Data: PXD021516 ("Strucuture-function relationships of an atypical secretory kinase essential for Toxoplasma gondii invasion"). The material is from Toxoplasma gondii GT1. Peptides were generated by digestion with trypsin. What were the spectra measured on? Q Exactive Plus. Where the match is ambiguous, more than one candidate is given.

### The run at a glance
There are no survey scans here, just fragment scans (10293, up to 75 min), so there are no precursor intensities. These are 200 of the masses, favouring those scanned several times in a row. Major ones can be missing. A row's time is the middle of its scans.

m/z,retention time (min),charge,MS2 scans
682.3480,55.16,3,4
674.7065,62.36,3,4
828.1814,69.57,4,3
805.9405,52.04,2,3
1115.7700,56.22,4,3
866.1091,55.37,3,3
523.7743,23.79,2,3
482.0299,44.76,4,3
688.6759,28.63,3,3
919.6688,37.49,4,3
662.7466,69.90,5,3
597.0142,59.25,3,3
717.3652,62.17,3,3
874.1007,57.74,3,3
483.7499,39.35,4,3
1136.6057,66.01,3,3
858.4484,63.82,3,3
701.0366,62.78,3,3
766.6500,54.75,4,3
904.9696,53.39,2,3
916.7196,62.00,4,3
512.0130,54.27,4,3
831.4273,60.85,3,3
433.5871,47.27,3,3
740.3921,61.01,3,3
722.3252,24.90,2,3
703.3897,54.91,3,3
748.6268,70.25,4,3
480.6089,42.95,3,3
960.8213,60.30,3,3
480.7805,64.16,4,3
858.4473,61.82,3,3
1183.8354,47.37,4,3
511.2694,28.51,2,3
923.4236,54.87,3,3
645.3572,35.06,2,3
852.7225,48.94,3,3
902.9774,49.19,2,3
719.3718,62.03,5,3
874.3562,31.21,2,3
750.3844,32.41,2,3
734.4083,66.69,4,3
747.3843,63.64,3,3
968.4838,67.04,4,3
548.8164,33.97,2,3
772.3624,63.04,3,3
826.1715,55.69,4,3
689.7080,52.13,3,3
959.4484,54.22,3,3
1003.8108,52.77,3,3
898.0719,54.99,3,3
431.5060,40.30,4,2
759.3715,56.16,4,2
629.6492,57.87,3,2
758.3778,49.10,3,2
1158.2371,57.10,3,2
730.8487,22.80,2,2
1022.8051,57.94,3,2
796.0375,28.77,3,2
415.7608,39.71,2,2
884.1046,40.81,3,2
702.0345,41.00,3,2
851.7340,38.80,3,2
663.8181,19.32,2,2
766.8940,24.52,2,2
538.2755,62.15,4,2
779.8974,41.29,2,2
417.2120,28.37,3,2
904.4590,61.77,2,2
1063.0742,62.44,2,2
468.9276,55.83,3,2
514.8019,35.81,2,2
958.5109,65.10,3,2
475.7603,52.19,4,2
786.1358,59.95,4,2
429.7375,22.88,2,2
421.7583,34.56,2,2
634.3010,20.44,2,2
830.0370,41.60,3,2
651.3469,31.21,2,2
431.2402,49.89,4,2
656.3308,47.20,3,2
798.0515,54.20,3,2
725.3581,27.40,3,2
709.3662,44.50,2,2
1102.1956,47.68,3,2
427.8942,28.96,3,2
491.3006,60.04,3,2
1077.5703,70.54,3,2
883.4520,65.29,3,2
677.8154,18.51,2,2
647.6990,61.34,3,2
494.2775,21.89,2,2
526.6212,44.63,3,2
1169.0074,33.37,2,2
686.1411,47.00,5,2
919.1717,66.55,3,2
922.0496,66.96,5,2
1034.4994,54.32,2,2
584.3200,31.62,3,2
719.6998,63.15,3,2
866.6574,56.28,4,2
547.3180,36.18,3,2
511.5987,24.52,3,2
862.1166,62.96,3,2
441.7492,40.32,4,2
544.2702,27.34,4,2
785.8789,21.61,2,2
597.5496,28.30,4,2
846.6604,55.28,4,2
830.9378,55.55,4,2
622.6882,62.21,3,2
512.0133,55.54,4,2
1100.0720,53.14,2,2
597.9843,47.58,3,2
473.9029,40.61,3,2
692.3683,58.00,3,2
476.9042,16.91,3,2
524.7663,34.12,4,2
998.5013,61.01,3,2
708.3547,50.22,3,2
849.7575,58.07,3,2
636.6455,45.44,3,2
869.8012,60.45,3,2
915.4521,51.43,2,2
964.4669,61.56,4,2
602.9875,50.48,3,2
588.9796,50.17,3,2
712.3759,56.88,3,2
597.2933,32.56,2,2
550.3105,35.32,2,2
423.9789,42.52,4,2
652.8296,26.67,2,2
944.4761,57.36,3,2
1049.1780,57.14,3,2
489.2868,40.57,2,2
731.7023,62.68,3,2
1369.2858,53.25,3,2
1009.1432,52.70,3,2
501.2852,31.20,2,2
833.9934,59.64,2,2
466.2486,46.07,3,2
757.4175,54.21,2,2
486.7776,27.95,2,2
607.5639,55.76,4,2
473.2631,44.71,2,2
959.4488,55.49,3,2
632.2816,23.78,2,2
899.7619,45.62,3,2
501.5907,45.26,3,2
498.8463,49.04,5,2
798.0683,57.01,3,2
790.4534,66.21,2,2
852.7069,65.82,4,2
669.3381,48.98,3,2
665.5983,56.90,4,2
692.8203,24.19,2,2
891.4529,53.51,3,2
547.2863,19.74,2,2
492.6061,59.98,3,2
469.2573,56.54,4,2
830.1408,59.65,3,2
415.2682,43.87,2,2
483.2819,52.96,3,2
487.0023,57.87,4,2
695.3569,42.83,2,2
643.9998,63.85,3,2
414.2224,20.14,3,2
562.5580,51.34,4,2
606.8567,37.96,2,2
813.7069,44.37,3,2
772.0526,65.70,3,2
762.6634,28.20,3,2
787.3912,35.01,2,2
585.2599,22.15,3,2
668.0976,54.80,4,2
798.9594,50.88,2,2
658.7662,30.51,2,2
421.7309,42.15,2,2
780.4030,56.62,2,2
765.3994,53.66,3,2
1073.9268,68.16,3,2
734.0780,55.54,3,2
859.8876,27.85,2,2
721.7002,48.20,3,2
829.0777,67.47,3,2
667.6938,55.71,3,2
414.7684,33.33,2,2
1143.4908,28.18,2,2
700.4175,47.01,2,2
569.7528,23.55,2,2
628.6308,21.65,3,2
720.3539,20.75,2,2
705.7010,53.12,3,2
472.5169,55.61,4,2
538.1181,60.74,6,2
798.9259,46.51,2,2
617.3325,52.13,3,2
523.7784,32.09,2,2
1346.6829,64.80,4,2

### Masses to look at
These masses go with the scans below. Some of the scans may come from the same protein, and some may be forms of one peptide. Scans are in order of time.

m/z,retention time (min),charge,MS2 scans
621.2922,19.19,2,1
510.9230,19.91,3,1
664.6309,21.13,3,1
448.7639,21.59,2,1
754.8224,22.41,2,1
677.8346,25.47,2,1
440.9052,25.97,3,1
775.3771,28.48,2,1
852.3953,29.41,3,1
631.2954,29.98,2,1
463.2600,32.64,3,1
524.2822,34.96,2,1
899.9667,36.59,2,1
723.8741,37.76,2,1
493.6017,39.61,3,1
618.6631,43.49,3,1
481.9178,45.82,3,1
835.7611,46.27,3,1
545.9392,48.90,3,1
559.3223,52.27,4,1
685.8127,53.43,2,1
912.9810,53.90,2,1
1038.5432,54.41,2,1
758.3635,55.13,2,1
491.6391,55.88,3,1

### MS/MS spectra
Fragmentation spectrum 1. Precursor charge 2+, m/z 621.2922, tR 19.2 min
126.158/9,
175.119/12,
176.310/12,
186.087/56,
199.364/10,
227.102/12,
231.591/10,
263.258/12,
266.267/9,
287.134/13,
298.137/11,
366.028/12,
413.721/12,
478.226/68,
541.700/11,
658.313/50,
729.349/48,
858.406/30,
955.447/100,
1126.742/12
Best match: GQTPEAPEEGAR, probability 99%
From: Rhodanese domain-containing protein (TGGT1_305910, S7UIE6)
Annotation: 955.447 [y9], 478.226 [y9²⁺], 186.087 [b2], 658.313 [y6], 729.349 [y7], 858.406 [y8], 287.134 [b3], 175.119 [y1], 227.102 [int(PE)], 298.137 [int(PEA)]

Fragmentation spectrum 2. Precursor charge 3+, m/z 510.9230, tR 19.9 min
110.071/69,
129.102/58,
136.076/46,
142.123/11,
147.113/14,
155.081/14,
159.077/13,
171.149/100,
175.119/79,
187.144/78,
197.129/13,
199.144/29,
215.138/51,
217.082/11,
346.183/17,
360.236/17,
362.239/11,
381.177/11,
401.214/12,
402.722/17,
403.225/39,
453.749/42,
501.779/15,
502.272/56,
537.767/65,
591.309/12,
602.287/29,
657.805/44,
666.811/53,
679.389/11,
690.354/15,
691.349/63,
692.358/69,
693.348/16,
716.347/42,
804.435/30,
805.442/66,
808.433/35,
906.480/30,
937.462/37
Best match: VVEEHEETFQKR, probability 99%
From: Putative eukaryotic initiation factor 2B epsilon subunit (TGGT1_274190, S7V3K4)
Annotation: 171.149 [a2], 175.119 [y1], 110.071 [immonium H], 537.767 [y8²⁺], 666.811 [y10²⁺], 657.805 [y10-H2O²⁺], 716.347 [y11²⁺], 937.462 [y7], 808.433 [y6], 602.287 [y9²⁺], 199.144 [b2], 679.389 [y5]

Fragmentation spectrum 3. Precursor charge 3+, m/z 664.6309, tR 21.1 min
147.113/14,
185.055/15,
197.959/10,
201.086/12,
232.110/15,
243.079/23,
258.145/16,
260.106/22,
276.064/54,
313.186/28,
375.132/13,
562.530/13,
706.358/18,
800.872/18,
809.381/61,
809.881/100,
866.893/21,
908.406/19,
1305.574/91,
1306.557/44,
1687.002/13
Best match: VC(+57.02)DPSKPGNESDGC(+57.02)TIQK, probability 90%
From: SAG-related sequence SRS16A (TGGT1_320200, S7UK17)
Annotation: 809.881 [y15²⁺ iso1], 1305.574 [y12], 809.381 [y15²⁺], 276.064 [int(C(+57.02)D)], 313.186 [int(PSK)], 260.106 [b2], 866.893 [y16²⁺], 908.406 [y8], 706.358 [y6], 800.872 [y15-NH3²⁺], 258.145 [y2-NH3], 232.110 [a2], 147.113 [y1], 375.132 [b3]

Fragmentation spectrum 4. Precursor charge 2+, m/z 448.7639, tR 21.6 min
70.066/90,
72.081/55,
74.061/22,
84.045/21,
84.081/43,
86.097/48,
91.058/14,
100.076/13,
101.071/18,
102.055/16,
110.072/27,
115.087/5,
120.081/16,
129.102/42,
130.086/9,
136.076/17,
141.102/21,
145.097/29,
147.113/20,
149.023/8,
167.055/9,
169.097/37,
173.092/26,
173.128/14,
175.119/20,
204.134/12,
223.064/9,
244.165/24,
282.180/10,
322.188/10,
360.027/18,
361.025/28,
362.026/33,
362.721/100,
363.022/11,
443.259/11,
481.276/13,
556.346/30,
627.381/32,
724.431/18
Best match: ATPALAQPK, probability 99%
From: Transmembrane protein (TGGT1_219810, S7V1U8)
Annotation: 362.721 [y7²⁺], 70.066 [immonium P], 86.097 [immonium L/I], 84.081 [immonium K-NH3], 129.102 [y1-H2O], 169.097 [int(PA)], 627.381 [y6], 556.346 [y5], 145.097 [a2], 173.092 [b2], 244.165 [y2], 74.061 [immonium T], 141.102 [int(PA-CO)], 84.045 [immonium Q-NH3], 147.113 [y1], 724.431 [y7], 101.071 [immonium Q], 481.276 [int(PALAQ)], 443.259 [y4], 282.180 [int(PAL)], 130.086 [y1-NH3]

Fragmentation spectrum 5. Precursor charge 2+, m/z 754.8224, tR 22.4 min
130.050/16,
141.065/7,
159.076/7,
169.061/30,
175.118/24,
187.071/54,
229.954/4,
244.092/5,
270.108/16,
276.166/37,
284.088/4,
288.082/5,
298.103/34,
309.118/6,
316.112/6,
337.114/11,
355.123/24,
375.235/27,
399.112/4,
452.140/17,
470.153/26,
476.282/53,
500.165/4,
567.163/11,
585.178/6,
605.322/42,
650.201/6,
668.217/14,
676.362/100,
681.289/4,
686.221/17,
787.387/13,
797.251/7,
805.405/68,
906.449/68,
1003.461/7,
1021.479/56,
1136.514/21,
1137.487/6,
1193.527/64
Best match: EGEGDDTEAETVTR, probability 99%
From: Putative eukaryotic initiation factor 2B epsilon subunit (TGGT1_274190, S7V3K4)
Annotation: 676.362 [y6], 906.449 [y8], 805.405 [y7], 1193.527 [y11], 1021.479 [y9], 187.071 [b2], 476.282 [y4], 605.322 [y5], 276.166 [y2], 298.103 [b3-H2O], 169.061 [b2-H2O], 375.235 [y3], 470.153 [b5-H2O], 175.118 [y1], 355.123 [b4-H2O], 1136.514 [y10], 686.221 [b7-H2O], 787.387 [y7-H2O], 159.076 [a2], 1003.461 [y9-H2O], 585.178 [b6-H2O], 316.112 [b3], 244.092 [int(GEG)], 288.082 [int(GDD)], 681.289 [y13-H2O²⁺]

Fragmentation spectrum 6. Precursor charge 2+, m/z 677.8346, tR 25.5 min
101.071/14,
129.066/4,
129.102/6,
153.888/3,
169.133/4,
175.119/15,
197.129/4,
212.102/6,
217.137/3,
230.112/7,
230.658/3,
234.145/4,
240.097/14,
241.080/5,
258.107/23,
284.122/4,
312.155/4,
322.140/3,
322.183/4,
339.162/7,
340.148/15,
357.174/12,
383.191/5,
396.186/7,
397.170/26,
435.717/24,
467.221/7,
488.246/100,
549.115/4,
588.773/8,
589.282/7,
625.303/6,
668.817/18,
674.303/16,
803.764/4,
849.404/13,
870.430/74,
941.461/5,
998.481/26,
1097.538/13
Best match: QEVGAPVADPSER, probability 99%
From: Pre-mRNA processing factor PRP3 (TGGT1_219790A, S7V290)
Annotation: 488.246 [y4], 870.430 [y8], 998.481 [y10], 397.170 [b4-NH3], 435.717 [y8²⁺], 258.107 [b2], 668.817 [precursor-H2O²⁺], 674.303 [y6], 175.119 [y1], 340.148 [b3-NH3], 240.097 [b2-H2O], 101.071 [a1], 849.404 [b9-H2O], 1097.538 [y11], 357.174 [b3], 339.162 [b3-H2O], 396.186 [b4-H2O], 230.112 [a2], 467.221 [b5-H2O], 383.191 [int(PVAD)], 241.080 [b2-NH3], 941.461 [y9], 129.066 [int(GA)], 284.122 [int(ADP)]

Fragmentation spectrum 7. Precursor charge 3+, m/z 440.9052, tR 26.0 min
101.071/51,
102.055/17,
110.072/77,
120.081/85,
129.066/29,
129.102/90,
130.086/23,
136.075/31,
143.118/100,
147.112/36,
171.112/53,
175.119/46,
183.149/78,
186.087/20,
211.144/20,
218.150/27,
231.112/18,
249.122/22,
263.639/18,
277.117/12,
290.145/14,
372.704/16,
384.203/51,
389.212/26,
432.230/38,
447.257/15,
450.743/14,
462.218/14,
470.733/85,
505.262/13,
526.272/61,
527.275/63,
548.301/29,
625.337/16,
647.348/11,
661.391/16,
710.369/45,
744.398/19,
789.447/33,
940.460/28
Best match: VAPLGGNSVHVDR, probability 99%
From: Small nuclease (TGGT1_310060, S7W7Y6)
Annotation: 143.118 [a2], 470.733 [y9²⁺], 183.149 [int(PL-CO)], 110.072 [immonium H], 527.275 [y10²⁺], 526.272 [y4], 171.112 [b2], 384.203 [y11³⁺], 175.119 [y1], 940.460 [y9], 389.212 [y3], 211.144 [int(PL)], 263.639 [y4²⁺], 625.337 [y5], 290.145 [y2], 462.218 [y9-NH3²⁺]

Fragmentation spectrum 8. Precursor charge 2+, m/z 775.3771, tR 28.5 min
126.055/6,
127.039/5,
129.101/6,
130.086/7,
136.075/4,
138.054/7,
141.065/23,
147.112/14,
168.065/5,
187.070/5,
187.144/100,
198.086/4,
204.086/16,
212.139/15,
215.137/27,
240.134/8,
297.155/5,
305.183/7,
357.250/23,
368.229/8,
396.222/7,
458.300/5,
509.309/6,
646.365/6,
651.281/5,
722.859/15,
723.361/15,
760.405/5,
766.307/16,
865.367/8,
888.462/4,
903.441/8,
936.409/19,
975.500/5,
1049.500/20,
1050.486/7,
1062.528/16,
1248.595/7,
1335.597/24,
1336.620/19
Best match: TISGESSQNGMTPLK, probability 99%
From: RhoGAP domain-containing protein (TGGT1_233300, S7V300)
Annotation: 187.144 [a2], 215.137 [b2], 357.250 [y3], 1062.528 [y10], 147.112 [y1], 1248.595 [y12], 130.086 [y1-NH3], 646.365 [y6], 129.101 [y1-H2O], 975.500 [y9], 760.405 [y7], 458.300 [y4], 187.070 [int(GE)], 888.462 [y8]

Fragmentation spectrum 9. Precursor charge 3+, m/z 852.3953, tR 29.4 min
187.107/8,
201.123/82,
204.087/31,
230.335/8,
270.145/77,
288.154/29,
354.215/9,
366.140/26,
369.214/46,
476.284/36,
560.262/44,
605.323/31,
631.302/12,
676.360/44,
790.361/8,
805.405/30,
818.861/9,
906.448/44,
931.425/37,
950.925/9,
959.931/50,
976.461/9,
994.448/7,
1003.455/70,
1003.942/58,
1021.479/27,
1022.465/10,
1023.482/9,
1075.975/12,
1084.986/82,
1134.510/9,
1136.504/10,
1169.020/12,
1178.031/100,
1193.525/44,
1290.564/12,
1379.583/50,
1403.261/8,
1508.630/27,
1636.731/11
Relative to scan 5, the neutral mass is about 1046.53 Da heavier. Shared peaks include scan 5's y4, y5, y6, y7, y8, y9, y10 and y11.
Best match: TVSVYSGPQKEGEGDDTEAETVTR, probability 99%
From: Putative eukaryotic initiation factor 2B epsilon subunit (TGGT1_274190, S7V3K4)
Annotation: 1178.031 [y22²⁺], 201.123 [b2], 1084.986 [y20²⁺], 270.145 [b3-H2O], 1003.455 [y19²⁺], 959.931 [y18²⁺], 1379.583 [y13], 369.214 [b4-H2O], 906.448 [y8], 676.360 [y6], 1193.525 [y11], 931.425 [y17²⁺], 476.284 [y4], 605.323 [y5], 805.405 [y7], 288.154 [b3], 1021.479 [y9], 1508.630 [y14], 1075.975 [y20-H2O²⁺], 1169.020 [y22-H2O²⁺], 1636.731 [y15], 1136.504 [y10], 354.215 [int(PQK)], 950.925 [y18-H2O²⁺], 818.861 [y15²⁺], 1134.510 [y21²⁺], 187.107 [int(VS)], 994.448 [y19-H2O²⁺]

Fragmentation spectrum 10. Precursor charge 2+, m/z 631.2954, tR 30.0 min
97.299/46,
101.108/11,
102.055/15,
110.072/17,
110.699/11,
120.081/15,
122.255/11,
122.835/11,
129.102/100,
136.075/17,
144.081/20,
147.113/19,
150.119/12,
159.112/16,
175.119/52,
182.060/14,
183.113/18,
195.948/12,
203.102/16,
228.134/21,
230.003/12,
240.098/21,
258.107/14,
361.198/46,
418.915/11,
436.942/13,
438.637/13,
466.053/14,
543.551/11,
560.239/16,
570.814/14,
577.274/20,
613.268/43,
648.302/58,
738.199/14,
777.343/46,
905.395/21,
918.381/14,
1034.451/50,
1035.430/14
Best match: LNEQEASEWR, probability 99%
From: Rhodanese domain-containing protein (TGGT1_305910, S7UIE6)
Annotation: 648.302 [y5], 175.119 [y1], 1034.451 [y8], 777.343 [y6], 361.198 [y2], 905.395 [y7], 228.134 [b2], 577.274 [y4], 560.239 [y4-NH3], 102.055 [immonium E]

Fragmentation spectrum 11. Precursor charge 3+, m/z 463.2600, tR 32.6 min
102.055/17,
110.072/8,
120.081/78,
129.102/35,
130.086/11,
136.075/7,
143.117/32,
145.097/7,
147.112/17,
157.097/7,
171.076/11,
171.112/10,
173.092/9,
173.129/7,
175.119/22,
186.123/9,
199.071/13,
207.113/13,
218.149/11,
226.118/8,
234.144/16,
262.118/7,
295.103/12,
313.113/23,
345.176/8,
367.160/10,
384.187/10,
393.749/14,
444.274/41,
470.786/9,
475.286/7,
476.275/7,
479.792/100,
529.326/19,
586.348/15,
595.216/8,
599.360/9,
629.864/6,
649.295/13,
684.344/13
Best match: ESNVATAVTALRR, probability 99%
From: Ribosomal protein RPL10 (TGGT1_288720, A0A125YSQ3)
Annotation: 479.792 [y9²⁺], 444.274 [y8²⁺], 143.117 [int(VA-CO)], 313.113 [b3-H2O], 175.119 [y1], 529.326 [y10²⁺], 102.055 [a1], 586.348 [y11²⁺], 393.749 [y7²⁺], 199.071 [b2-H2O], 171.112 [int(VA)], 173.092 [int(AT)], 470.786 [y9-H2O²⁺], 599.360 [y5-NH3], 145.097 [int(AT-CO)], 629.864 [y12²⁺]

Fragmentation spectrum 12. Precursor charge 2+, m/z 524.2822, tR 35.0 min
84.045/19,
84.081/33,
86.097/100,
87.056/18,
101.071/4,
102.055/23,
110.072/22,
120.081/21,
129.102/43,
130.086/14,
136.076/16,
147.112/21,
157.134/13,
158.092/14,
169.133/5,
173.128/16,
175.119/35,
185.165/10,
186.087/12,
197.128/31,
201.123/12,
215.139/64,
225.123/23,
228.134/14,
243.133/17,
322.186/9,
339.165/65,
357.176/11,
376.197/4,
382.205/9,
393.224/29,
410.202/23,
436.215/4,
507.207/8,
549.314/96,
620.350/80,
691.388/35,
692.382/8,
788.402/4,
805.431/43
Best match: ELNAAGVAFR, probability 99%
From: Lactoylglutathione lyase (TGGT1_248400, S7V0K3)
Annotation: 86.097 [immonium L/I], 549.314 [y5], 620.350 [y6], 339.165 [b3-H2O], 215.139 [a2], 805.431 [y8], 175.119 [y1], 691.388 [y7], 393.224 [y3], 102.055 [a1], 410.202 [b4-H2O], 225.123 [b2-H2O], 120.081 [immonium F], 84.045 [immonium E-H2O], 87.056 [immonium N], 243.133 [b2], 228.134 [int(LN)], 158.092 [y1-NH3], 186.087 [int(NA)], 357.176 [b3], 322.186 [y2], 788.402 [y8-NH3], 376.197 [y3-NH3]

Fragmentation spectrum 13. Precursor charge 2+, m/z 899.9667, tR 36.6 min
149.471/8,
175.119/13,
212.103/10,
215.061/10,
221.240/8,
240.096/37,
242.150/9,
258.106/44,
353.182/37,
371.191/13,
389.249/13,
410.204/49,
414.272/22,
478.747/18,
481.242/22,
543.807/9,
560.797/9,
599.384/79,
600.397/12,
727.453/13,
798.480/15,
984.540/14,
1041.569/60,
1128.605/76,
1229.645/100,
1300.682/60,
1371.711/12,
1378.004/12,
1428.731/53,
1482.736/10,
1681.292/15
Best match: EQLGAATSGGEAQPLTLR, probability 99%
From: Pre-mRNA processing factor PRP3 (TGGT1_219790A, S7V290)
Annotation: 1229.645 [y12], 599.384 [y5], 1128.605 [y11], 1300.682 [y13], 1041.569 [y10], 1428.731 [y15], 410.204 [b4-H2O], 258.106 [b2], 240.096 [b2-H2O], 353.182 [b3-H2O], 481.242 [b5-H2O], 798.480 [y7], 984.540 [y9], 727.453 [y6], 371.191 [b3], 389.249 [y3], 175.119 [y1], 1371.711 [y14], 242.150 [int(QL)]

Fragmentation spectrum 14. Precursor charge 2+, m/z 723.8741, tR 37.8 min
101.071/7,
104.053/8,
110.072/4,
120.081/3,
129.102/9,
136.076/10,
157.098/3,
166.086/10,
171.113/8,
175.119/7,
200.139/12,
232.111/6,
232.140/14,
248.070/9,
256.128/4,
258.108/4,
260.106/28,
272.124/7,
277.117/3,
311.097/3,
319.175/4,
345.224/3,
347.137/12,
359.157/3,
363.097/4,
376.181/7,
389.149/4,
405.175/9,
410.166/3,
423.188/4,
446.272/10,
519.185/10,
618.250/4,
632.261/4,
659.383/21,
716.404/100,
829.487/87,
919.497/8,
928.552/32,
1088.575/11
Best match: VGDSC(+57.02)VLGGGVTIGR, probability 99%
From: Putative eukaryotic initiation factor 2B epsilon subunit (TGGT1_274190, S7V3K4)
Annotation: 716.404 [y8], 829.487 [y9], 928.552 [y10], 260.106 [int(C(+57.02)V)], 659.383 [y7], 232.140 [y2], 347.137 [int(SC(+57.02)V)], 1088.575 [y11], 446.272 [y4], 519.185 [b5], 129.102 [a2], 248.070 [int(SC(+57.02))], 171.113 [int(LG)], 175.119 [y1], 272.124 [b3], 232.111 [int(C(+57.02)V-CO)], 618.250 [b6], 363.097 [int(DSC(+57.02))], 345.224 [y3], 359.157 [b4], 157.098 [b2]

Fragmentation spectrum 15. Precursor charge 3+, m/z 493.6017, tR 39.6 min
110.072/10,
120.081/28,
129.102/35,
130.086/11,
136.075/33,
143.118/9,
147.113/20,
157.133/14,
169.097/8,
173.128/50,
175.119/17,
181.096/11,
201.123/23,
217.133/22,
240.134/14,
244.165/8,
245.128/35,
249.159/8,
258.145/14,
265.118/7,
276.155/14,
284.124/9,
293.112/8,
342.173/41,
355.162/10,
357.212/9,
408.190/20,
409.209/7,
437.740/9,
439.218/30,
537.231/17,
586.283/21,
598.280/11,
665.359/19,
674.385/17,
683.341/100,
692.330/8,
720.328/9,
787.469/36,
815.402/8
Best match: IKDPAASLPFYEK, probability 99%
From: Lactoylglutathione lyase (TGGT1_248400, S7V0K3)
Annotation: 683.341 [y5], 173.128 [int(SL-CO)], 342.173 [y5²⁺], 129.102 [y1-H2O], 245.128 [int(PF)], 136.075 [immonium Y], 439.218 [y3], 120.081 [immonium F], 201.123 [int(SL)], 217.133 [int(PF-CO)], 586.283 [y4], 147.113 [y1], 408.190 [int(PFY)], 665.359 [b7-H2O], 537.231 [int(PFYE)], 258.145 [y2-H2O], 240.134 [int(PAA)], 276.155 [y2], 130.086 [y1-NH3], 355.162 [int(DPAA)], 357.212 [b3], 284.124 [int(DPA)], 169.097 [int(PA)], 293.112 [int(YE)], 265.118 [int(YE-CO)]

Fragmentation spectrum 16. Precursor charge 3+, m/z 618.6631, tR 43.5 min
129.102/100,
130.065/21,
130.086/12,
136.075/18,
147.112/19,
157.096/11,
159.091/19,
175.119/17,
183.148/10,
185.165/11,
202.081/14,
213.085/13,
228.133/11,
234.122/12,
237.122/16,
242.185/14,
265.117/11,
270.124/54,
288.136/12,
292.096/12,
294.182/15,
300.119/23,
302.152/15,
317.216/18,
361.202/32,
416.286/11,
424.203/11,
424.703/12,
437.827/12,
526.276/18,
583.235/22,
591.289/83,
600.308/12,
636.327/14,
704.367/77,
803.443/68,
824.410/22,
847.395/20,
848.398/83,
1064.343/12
Best match: LKPSDPADVQVITEWR, probability 90%
From: Transmembrane protein (TGGT1_293440, A0A125YRE0)
Annotation: 591.289 [y4], 704.367 [y5], 803.443 [y6], 361.202 [y2], 300.119 [int(PSD)], 824.410 [b8], 583.235 [int(PSDPAD)], 159.091 [immonium W], 526.276 [b10²⁺], 175.119 [y1], 242.185 [b2], 600.308 [y10-NH3²⁺]

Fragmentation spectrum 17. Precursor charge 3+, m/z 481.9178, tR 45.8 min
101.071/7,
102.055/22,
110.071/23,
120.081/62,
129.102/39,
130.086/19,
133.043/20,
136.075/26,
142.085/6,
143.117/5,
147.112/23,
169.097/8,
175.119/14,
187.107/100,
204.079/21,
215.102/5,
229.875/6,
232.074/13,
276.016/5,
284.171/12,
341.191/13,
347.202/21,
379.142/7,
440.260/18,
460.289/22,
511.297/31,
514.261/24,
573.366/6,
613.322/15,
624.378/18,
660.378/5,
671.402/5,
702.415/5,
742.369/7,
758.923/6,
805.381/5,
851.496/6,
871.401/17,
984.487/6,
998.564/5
Best match: DVC(+57.02)AFNLLAVGHK, probability 99%
From: Transmembrane protein (TGGT1_293440, A0A125YRE0)
Annotation: 187.107 [a2], 120.081 [immonium F], 129.102 [y1-H2O], 511.297 [y5], 110.071 [immonium H], 147.112 [y1], 204.079 [int(C(+57.02)A-CO)], 133.043 [immonium C(cam)], 130.086 [y1-NH3], 440.260 [y4], 624.378 [y6], 232.074 [int(C(+57.02)A)], 341.191 [y3], 284.171 [y2], 379.142 [int(C(+57.02)AF)], 851.496 [y8], 998.564 [y9], 215.102 [b2]

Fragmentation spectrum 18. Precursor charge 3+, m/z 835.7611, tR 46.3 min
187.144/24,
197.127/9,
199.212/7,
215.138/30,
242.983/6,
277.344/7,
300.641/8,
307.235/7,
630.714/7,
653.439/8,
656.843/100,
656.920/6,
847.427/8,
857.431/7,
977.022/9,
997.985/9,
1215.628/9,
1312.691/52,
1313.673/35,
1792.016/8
Best match: TLTPVSSSAAFMPPSLASGDLKGDR, probability 60%
From: KOW motif domain-containing protein (TGGT1_233000, S7V342), if the peptide is right
Annotation: 656.843 [y13²⁺], 1312.691 [y13], 215.138 [b2], 187.144 [a2], 1215.628 [y12], 197.127 [b2-H2O], 847.427 [y8]

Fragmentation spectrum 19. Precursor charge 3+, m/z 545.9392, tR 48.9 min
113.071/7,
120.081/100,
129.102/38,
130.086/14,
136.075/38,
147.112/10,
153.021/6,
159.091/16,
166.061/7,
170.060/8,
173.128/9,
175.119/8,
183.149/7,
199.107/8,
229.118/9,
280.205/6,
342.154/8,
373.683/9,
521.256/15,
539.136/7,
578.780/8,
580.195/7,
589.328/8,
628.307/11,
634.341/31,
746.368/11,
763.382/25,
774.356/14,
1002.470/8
Best match: GFHLGDFVELTSGEK, probability 90%
From: KOW motif domain-containing protein (TGGT1_233000, S7V342)
Annotation: 120.081 [immonium F], 129.102 [y1-H2O], 634.341 [y6], 763.382 [y7], 521.256 [y5], 130.086 [y1-NH3], 774.356 [b7], 147.112 [y1], 373.683 [y7-NH3²⁺], 229.118 [int(VE)], 342.154 [b3], 1002.470 [b9]

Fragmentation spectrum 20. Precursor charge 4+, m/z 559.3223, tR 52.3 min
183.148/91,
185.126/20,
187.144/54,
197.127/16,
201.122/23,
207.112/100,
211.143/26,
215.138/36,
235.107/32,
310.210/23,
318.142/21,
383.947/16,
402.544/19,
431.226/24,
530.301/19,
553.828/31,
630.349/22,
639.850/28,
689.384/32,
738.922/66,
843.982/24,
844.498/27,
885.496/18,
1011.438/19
Best match: SFTLVPIVVGDLRPSGHAAVAK, probability 90%
From: Memo family protein (TGGT1_227840, A0A125YPK7)
Annotation: 207.112 [a2], 183.148 [int(PI-CO)], 738.922 [y15²⁺], 187.144 [int(TL-CO)], 215.138 [int(TL)], 235.107 [b2], 689.384 [y14²⁺], 553.828 [y11²⁺], 639.850 [y13²⁺], 211.143 [int(PI)], 843.982 [y17²⁺], 431.226 [b4-H2O], 201.122 [y2-NH3], 310.210 [int(LVP)], 318.142 [b3-H2O], 530.301 [b5-H2O], 197.127 [int(VP)]

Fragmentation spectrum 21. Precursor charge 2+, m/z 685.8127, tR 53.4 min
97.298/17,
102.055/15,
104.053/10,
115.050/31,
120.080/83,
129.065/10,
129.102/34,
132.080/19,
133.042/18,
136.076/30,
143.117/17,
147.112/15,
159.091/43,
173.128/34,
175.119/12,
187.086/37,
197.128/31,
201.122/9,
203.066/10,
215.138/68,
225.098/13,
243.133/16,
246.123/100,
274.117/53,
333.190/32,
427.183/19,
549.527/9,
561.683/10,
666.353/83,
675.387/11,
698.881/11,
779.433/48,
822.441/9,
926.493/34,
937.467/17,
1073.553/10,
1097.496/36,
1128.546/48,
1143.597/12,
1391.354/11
Best match: SWC(+57.02)DFTQIWK, probability 99%
From: Uncharacterized protein (TGGT1_259880, S7UYK1)
Annotation: 246.123 [a2], 120.080 [immonium F], 274.117 [b2], 159.091 [immonium W], 1097.496 [y8], 129.102 [y1-H2O], 333.190 [y2], 133.042 [immonium C(cam)], 937.467 [y7], 147.112 [y1], 675.387 [y5], 822.441 [y6]

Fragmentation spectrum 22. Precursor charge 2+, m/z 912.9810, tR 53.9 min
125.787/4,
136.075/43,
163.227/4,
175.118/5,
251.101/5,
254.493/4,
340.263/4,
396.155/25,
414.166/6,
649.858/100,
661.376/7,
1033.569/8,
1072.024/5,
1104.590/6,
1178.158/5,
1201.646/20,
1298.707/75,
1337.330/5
Best match: YSYLPPATASLPIFER, probability 99%
From: Memo family protein (TGGT1_227840, A0A125YPK7)
Annotation: 649.858 [y12²⁺], 1298.707 [y12], 136.075 [immonium Y], 396.155 [b3-H2O], 1201.646 [y11], 1033.569 [y9], 661.376 [y5], 1104.590 [y10], 414.166 [b3], 175.118 [y1], 251.101 [b2]

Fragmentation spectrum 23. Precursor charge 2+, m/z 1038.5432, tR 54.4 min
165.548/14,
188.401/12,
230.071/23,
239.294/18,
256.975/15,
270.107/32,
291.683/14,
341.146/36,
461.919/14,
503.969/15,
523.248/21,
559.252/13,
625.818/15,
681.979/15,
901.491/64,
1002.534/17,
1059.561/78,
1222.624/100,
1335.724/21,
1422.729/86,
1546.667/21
Best match: LSPGDAISIYGTPLATLC(+57.02)AR, probability 90%
From: RhoGAP domain-containing protein (TGGT1_233300, S7V300)
Annotation: 1222.624 [y11], 1422.729 [y13], 1059.561 [y10], 901.491 [y8], 341.146 [int(PGDA)], 270.107 [int(PGD)], 523.248 [b6-H2O], 1335.724 [y12], 1002.534 [y9]

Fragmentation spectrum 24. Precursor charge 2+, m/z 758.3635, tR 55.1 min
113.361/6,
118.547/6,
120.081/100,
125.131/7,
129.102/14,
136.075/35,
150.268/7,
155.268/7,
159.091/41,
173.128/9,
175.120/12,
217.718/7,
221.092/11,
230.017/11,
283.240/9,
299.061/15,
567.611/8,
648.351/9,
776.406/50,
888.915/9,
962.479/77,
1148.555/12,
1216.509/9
Best match: YGFWWQQTMLR, probability 99%
From: Lactoylglutathione lyase (TGGT1_248400, S7V0K3)
Annotation: 120.081 [immonium F], 962.479 [y7], 776.406 [y6], 159.091 [immonium W], 136.075 [immonium Y], 1148.555 [y8], 175.120 [y1], 221.092 [b2], 648.351 [y5]

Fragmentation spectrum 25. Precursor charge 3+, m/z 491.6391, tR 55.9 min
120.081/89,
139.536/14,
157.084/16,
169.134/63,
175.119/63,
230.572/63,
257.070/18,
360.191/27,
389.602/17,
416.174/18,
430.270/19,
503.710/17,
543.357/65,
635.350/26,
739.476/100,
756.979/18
Best match: KFPYVVPVLAALR, probability 90%
From: Serine/threonine-protein kinase WNG2 (ROP34, A0A7J6K7I9)
Annotation: 739.476 [y7], 120.081 [immonium F], 543.357 [y5], 175.119 [y1], 360.191 [int(PYV)], 635.350 [b5], 430.270 [y4]

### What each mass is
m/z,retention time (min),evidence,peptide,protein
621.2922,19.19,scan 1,GQTPEAPEEGAR,Rhodanese domain-containing protein (S7UIE6)
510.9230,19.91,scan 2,VVEEHEETFQKR,Putative eukaryotic initiation factor 2B epsilon subunit (S7V3K4)
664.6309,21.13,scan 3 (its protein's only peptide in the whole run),VC(+57.02)DPSKPGNESDGC(+57.02)TIQK,SAG-related sequence SRS16A (S7UK17) (rests on one peptide)
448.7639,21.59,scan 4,ATPALAQPK,Transmembrane protein (S7V1U8)
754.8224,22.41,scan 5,EGEGDDTEAETVTR,Putative eukaryotic initiation factor 2B epsilon subunit (S7V3K4)
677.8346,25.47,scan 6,QEVGAPVADPSER,Pre-mRNA processing factor PRP3 (S7V290)
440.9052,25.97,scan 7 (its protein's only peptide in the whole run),VAPLGGNSVHVDR,Small nuclease (S7W7Y6) (rests on one peptide)
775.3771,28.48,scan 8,TISGESSQNGMTPLK,RhoGAP domain-containing protein (S7V300)
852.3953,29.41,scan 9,TVSVYSGPQKEGEGDDTEAETVTR,Putative eukaryotic initiation factor 2B epsilon subunit (S7V3K4)
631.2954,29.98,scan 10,LNEQEASEWR,Rhodanese domain-containing protein (S7UIE6)
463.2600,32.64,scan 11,ESNVATAVTALRR,Ribosomal protein RPL10 (A0A125YSQ3)
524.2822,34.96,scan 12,ELNAAGVAFR,Lactoylglutathione lyase (S7V0K3)
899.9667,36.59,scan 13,EQLGAATSGGEAQPLTLR,Pre-mRNA processing factor PRP3 (S7V290)
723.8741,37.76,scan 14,VGDSC(+57.02)VLGGGVTIGR,Putative eukaryotic initiation factor 2B epsilon subunit (S7V3K4)
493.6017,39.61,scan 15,IKDPAASLPFYEK,Lactoylglutathione lyase (S7V0K3)
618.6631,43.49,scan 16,LKPSDPADVQVITEWR,Transmembrane protein (A0A125YRE0)
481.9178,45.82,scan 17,DVC(+57.02)AFNLLAVGHK,Transmembrane protein (A0A125YRE0)
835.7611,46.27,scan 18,TLTPVSSSAAFMPPSLASGDLKGDR (uncertain),"KOW motif domain-containing protein (S7V342), if the peptide is right"
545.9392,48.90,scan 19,GFHLGDFVELTSGEK,KOW motif domain-containing protein (S7V342)
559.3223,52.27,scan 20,SFTLVPIVVGDLRPSGHAAVAK,Memo family protein (A0A125YPK7)
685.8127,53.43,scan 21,SWC(+57.02)DFTQIWK,Uncharacterized protein (S7UYK1)
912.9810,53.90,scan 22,YSYLPPATASLPIFER,Memo family protein (A0A125YPK7)
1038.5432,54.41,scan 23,LSPGDAISIYGTPLATLC(+57.02)AR,RhoGAP domain-containing protein (S7V300)
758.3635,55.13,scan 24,YGFWWQQTMLR,Lactoylglutathione lyase (S7V0K3)
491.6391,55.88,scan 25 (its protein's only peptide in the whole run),KFPYVVPVLAALR,ROP34 (rests on one peptide)

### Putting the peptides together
- Scans 1 and 10: 2 peptides of Rhodanese domain-containing protein (TGGT1_305910, S7UIE6). These scans cover residues 418-429 and 613-622 of its 636 residues.
- Scans 2, 5, 9 and 14: 4 peptides of Putative eukaryotic initiation factor 2B epsilon subunit (TGGT1_274190, S7V3K4). These scans cover residues 128-139, 473-487 and 714-737 of its 809 residues.
- Scans 6 and 13: 2 peptides of Pre-mRNA processing factor PRP3 (TGGT1_219790A, S7V290). These scans cover residues 143-160 and 170-182 of its 304 residues.
- Scans 8 and 23: 2 peptides of RhoGAP domain-containing protein (TGGT1_233300, S7V300). These scans cover residues 186-205 and 338-352 of its 523 residues.
- Scans 12, 15 and 24: 3 peptides of Lactoylglutathione lyase (TGGT1_248400, S7V0K3). These scans cover residues 17-40 and 292-301 of its 336 residues.
- Scans 16 and 17: 2 peptides of Transmembrane protein (TGGT1_293440, A0A125YRE0). These scans cover residues 421-449 of its 538 residues.
- Scans 20 and 22: 2 peptides of Memo family protein (TGGT1_227840, A0A125YPK7). These scans cover residues 146-167 and 195-210 of its 302 residues.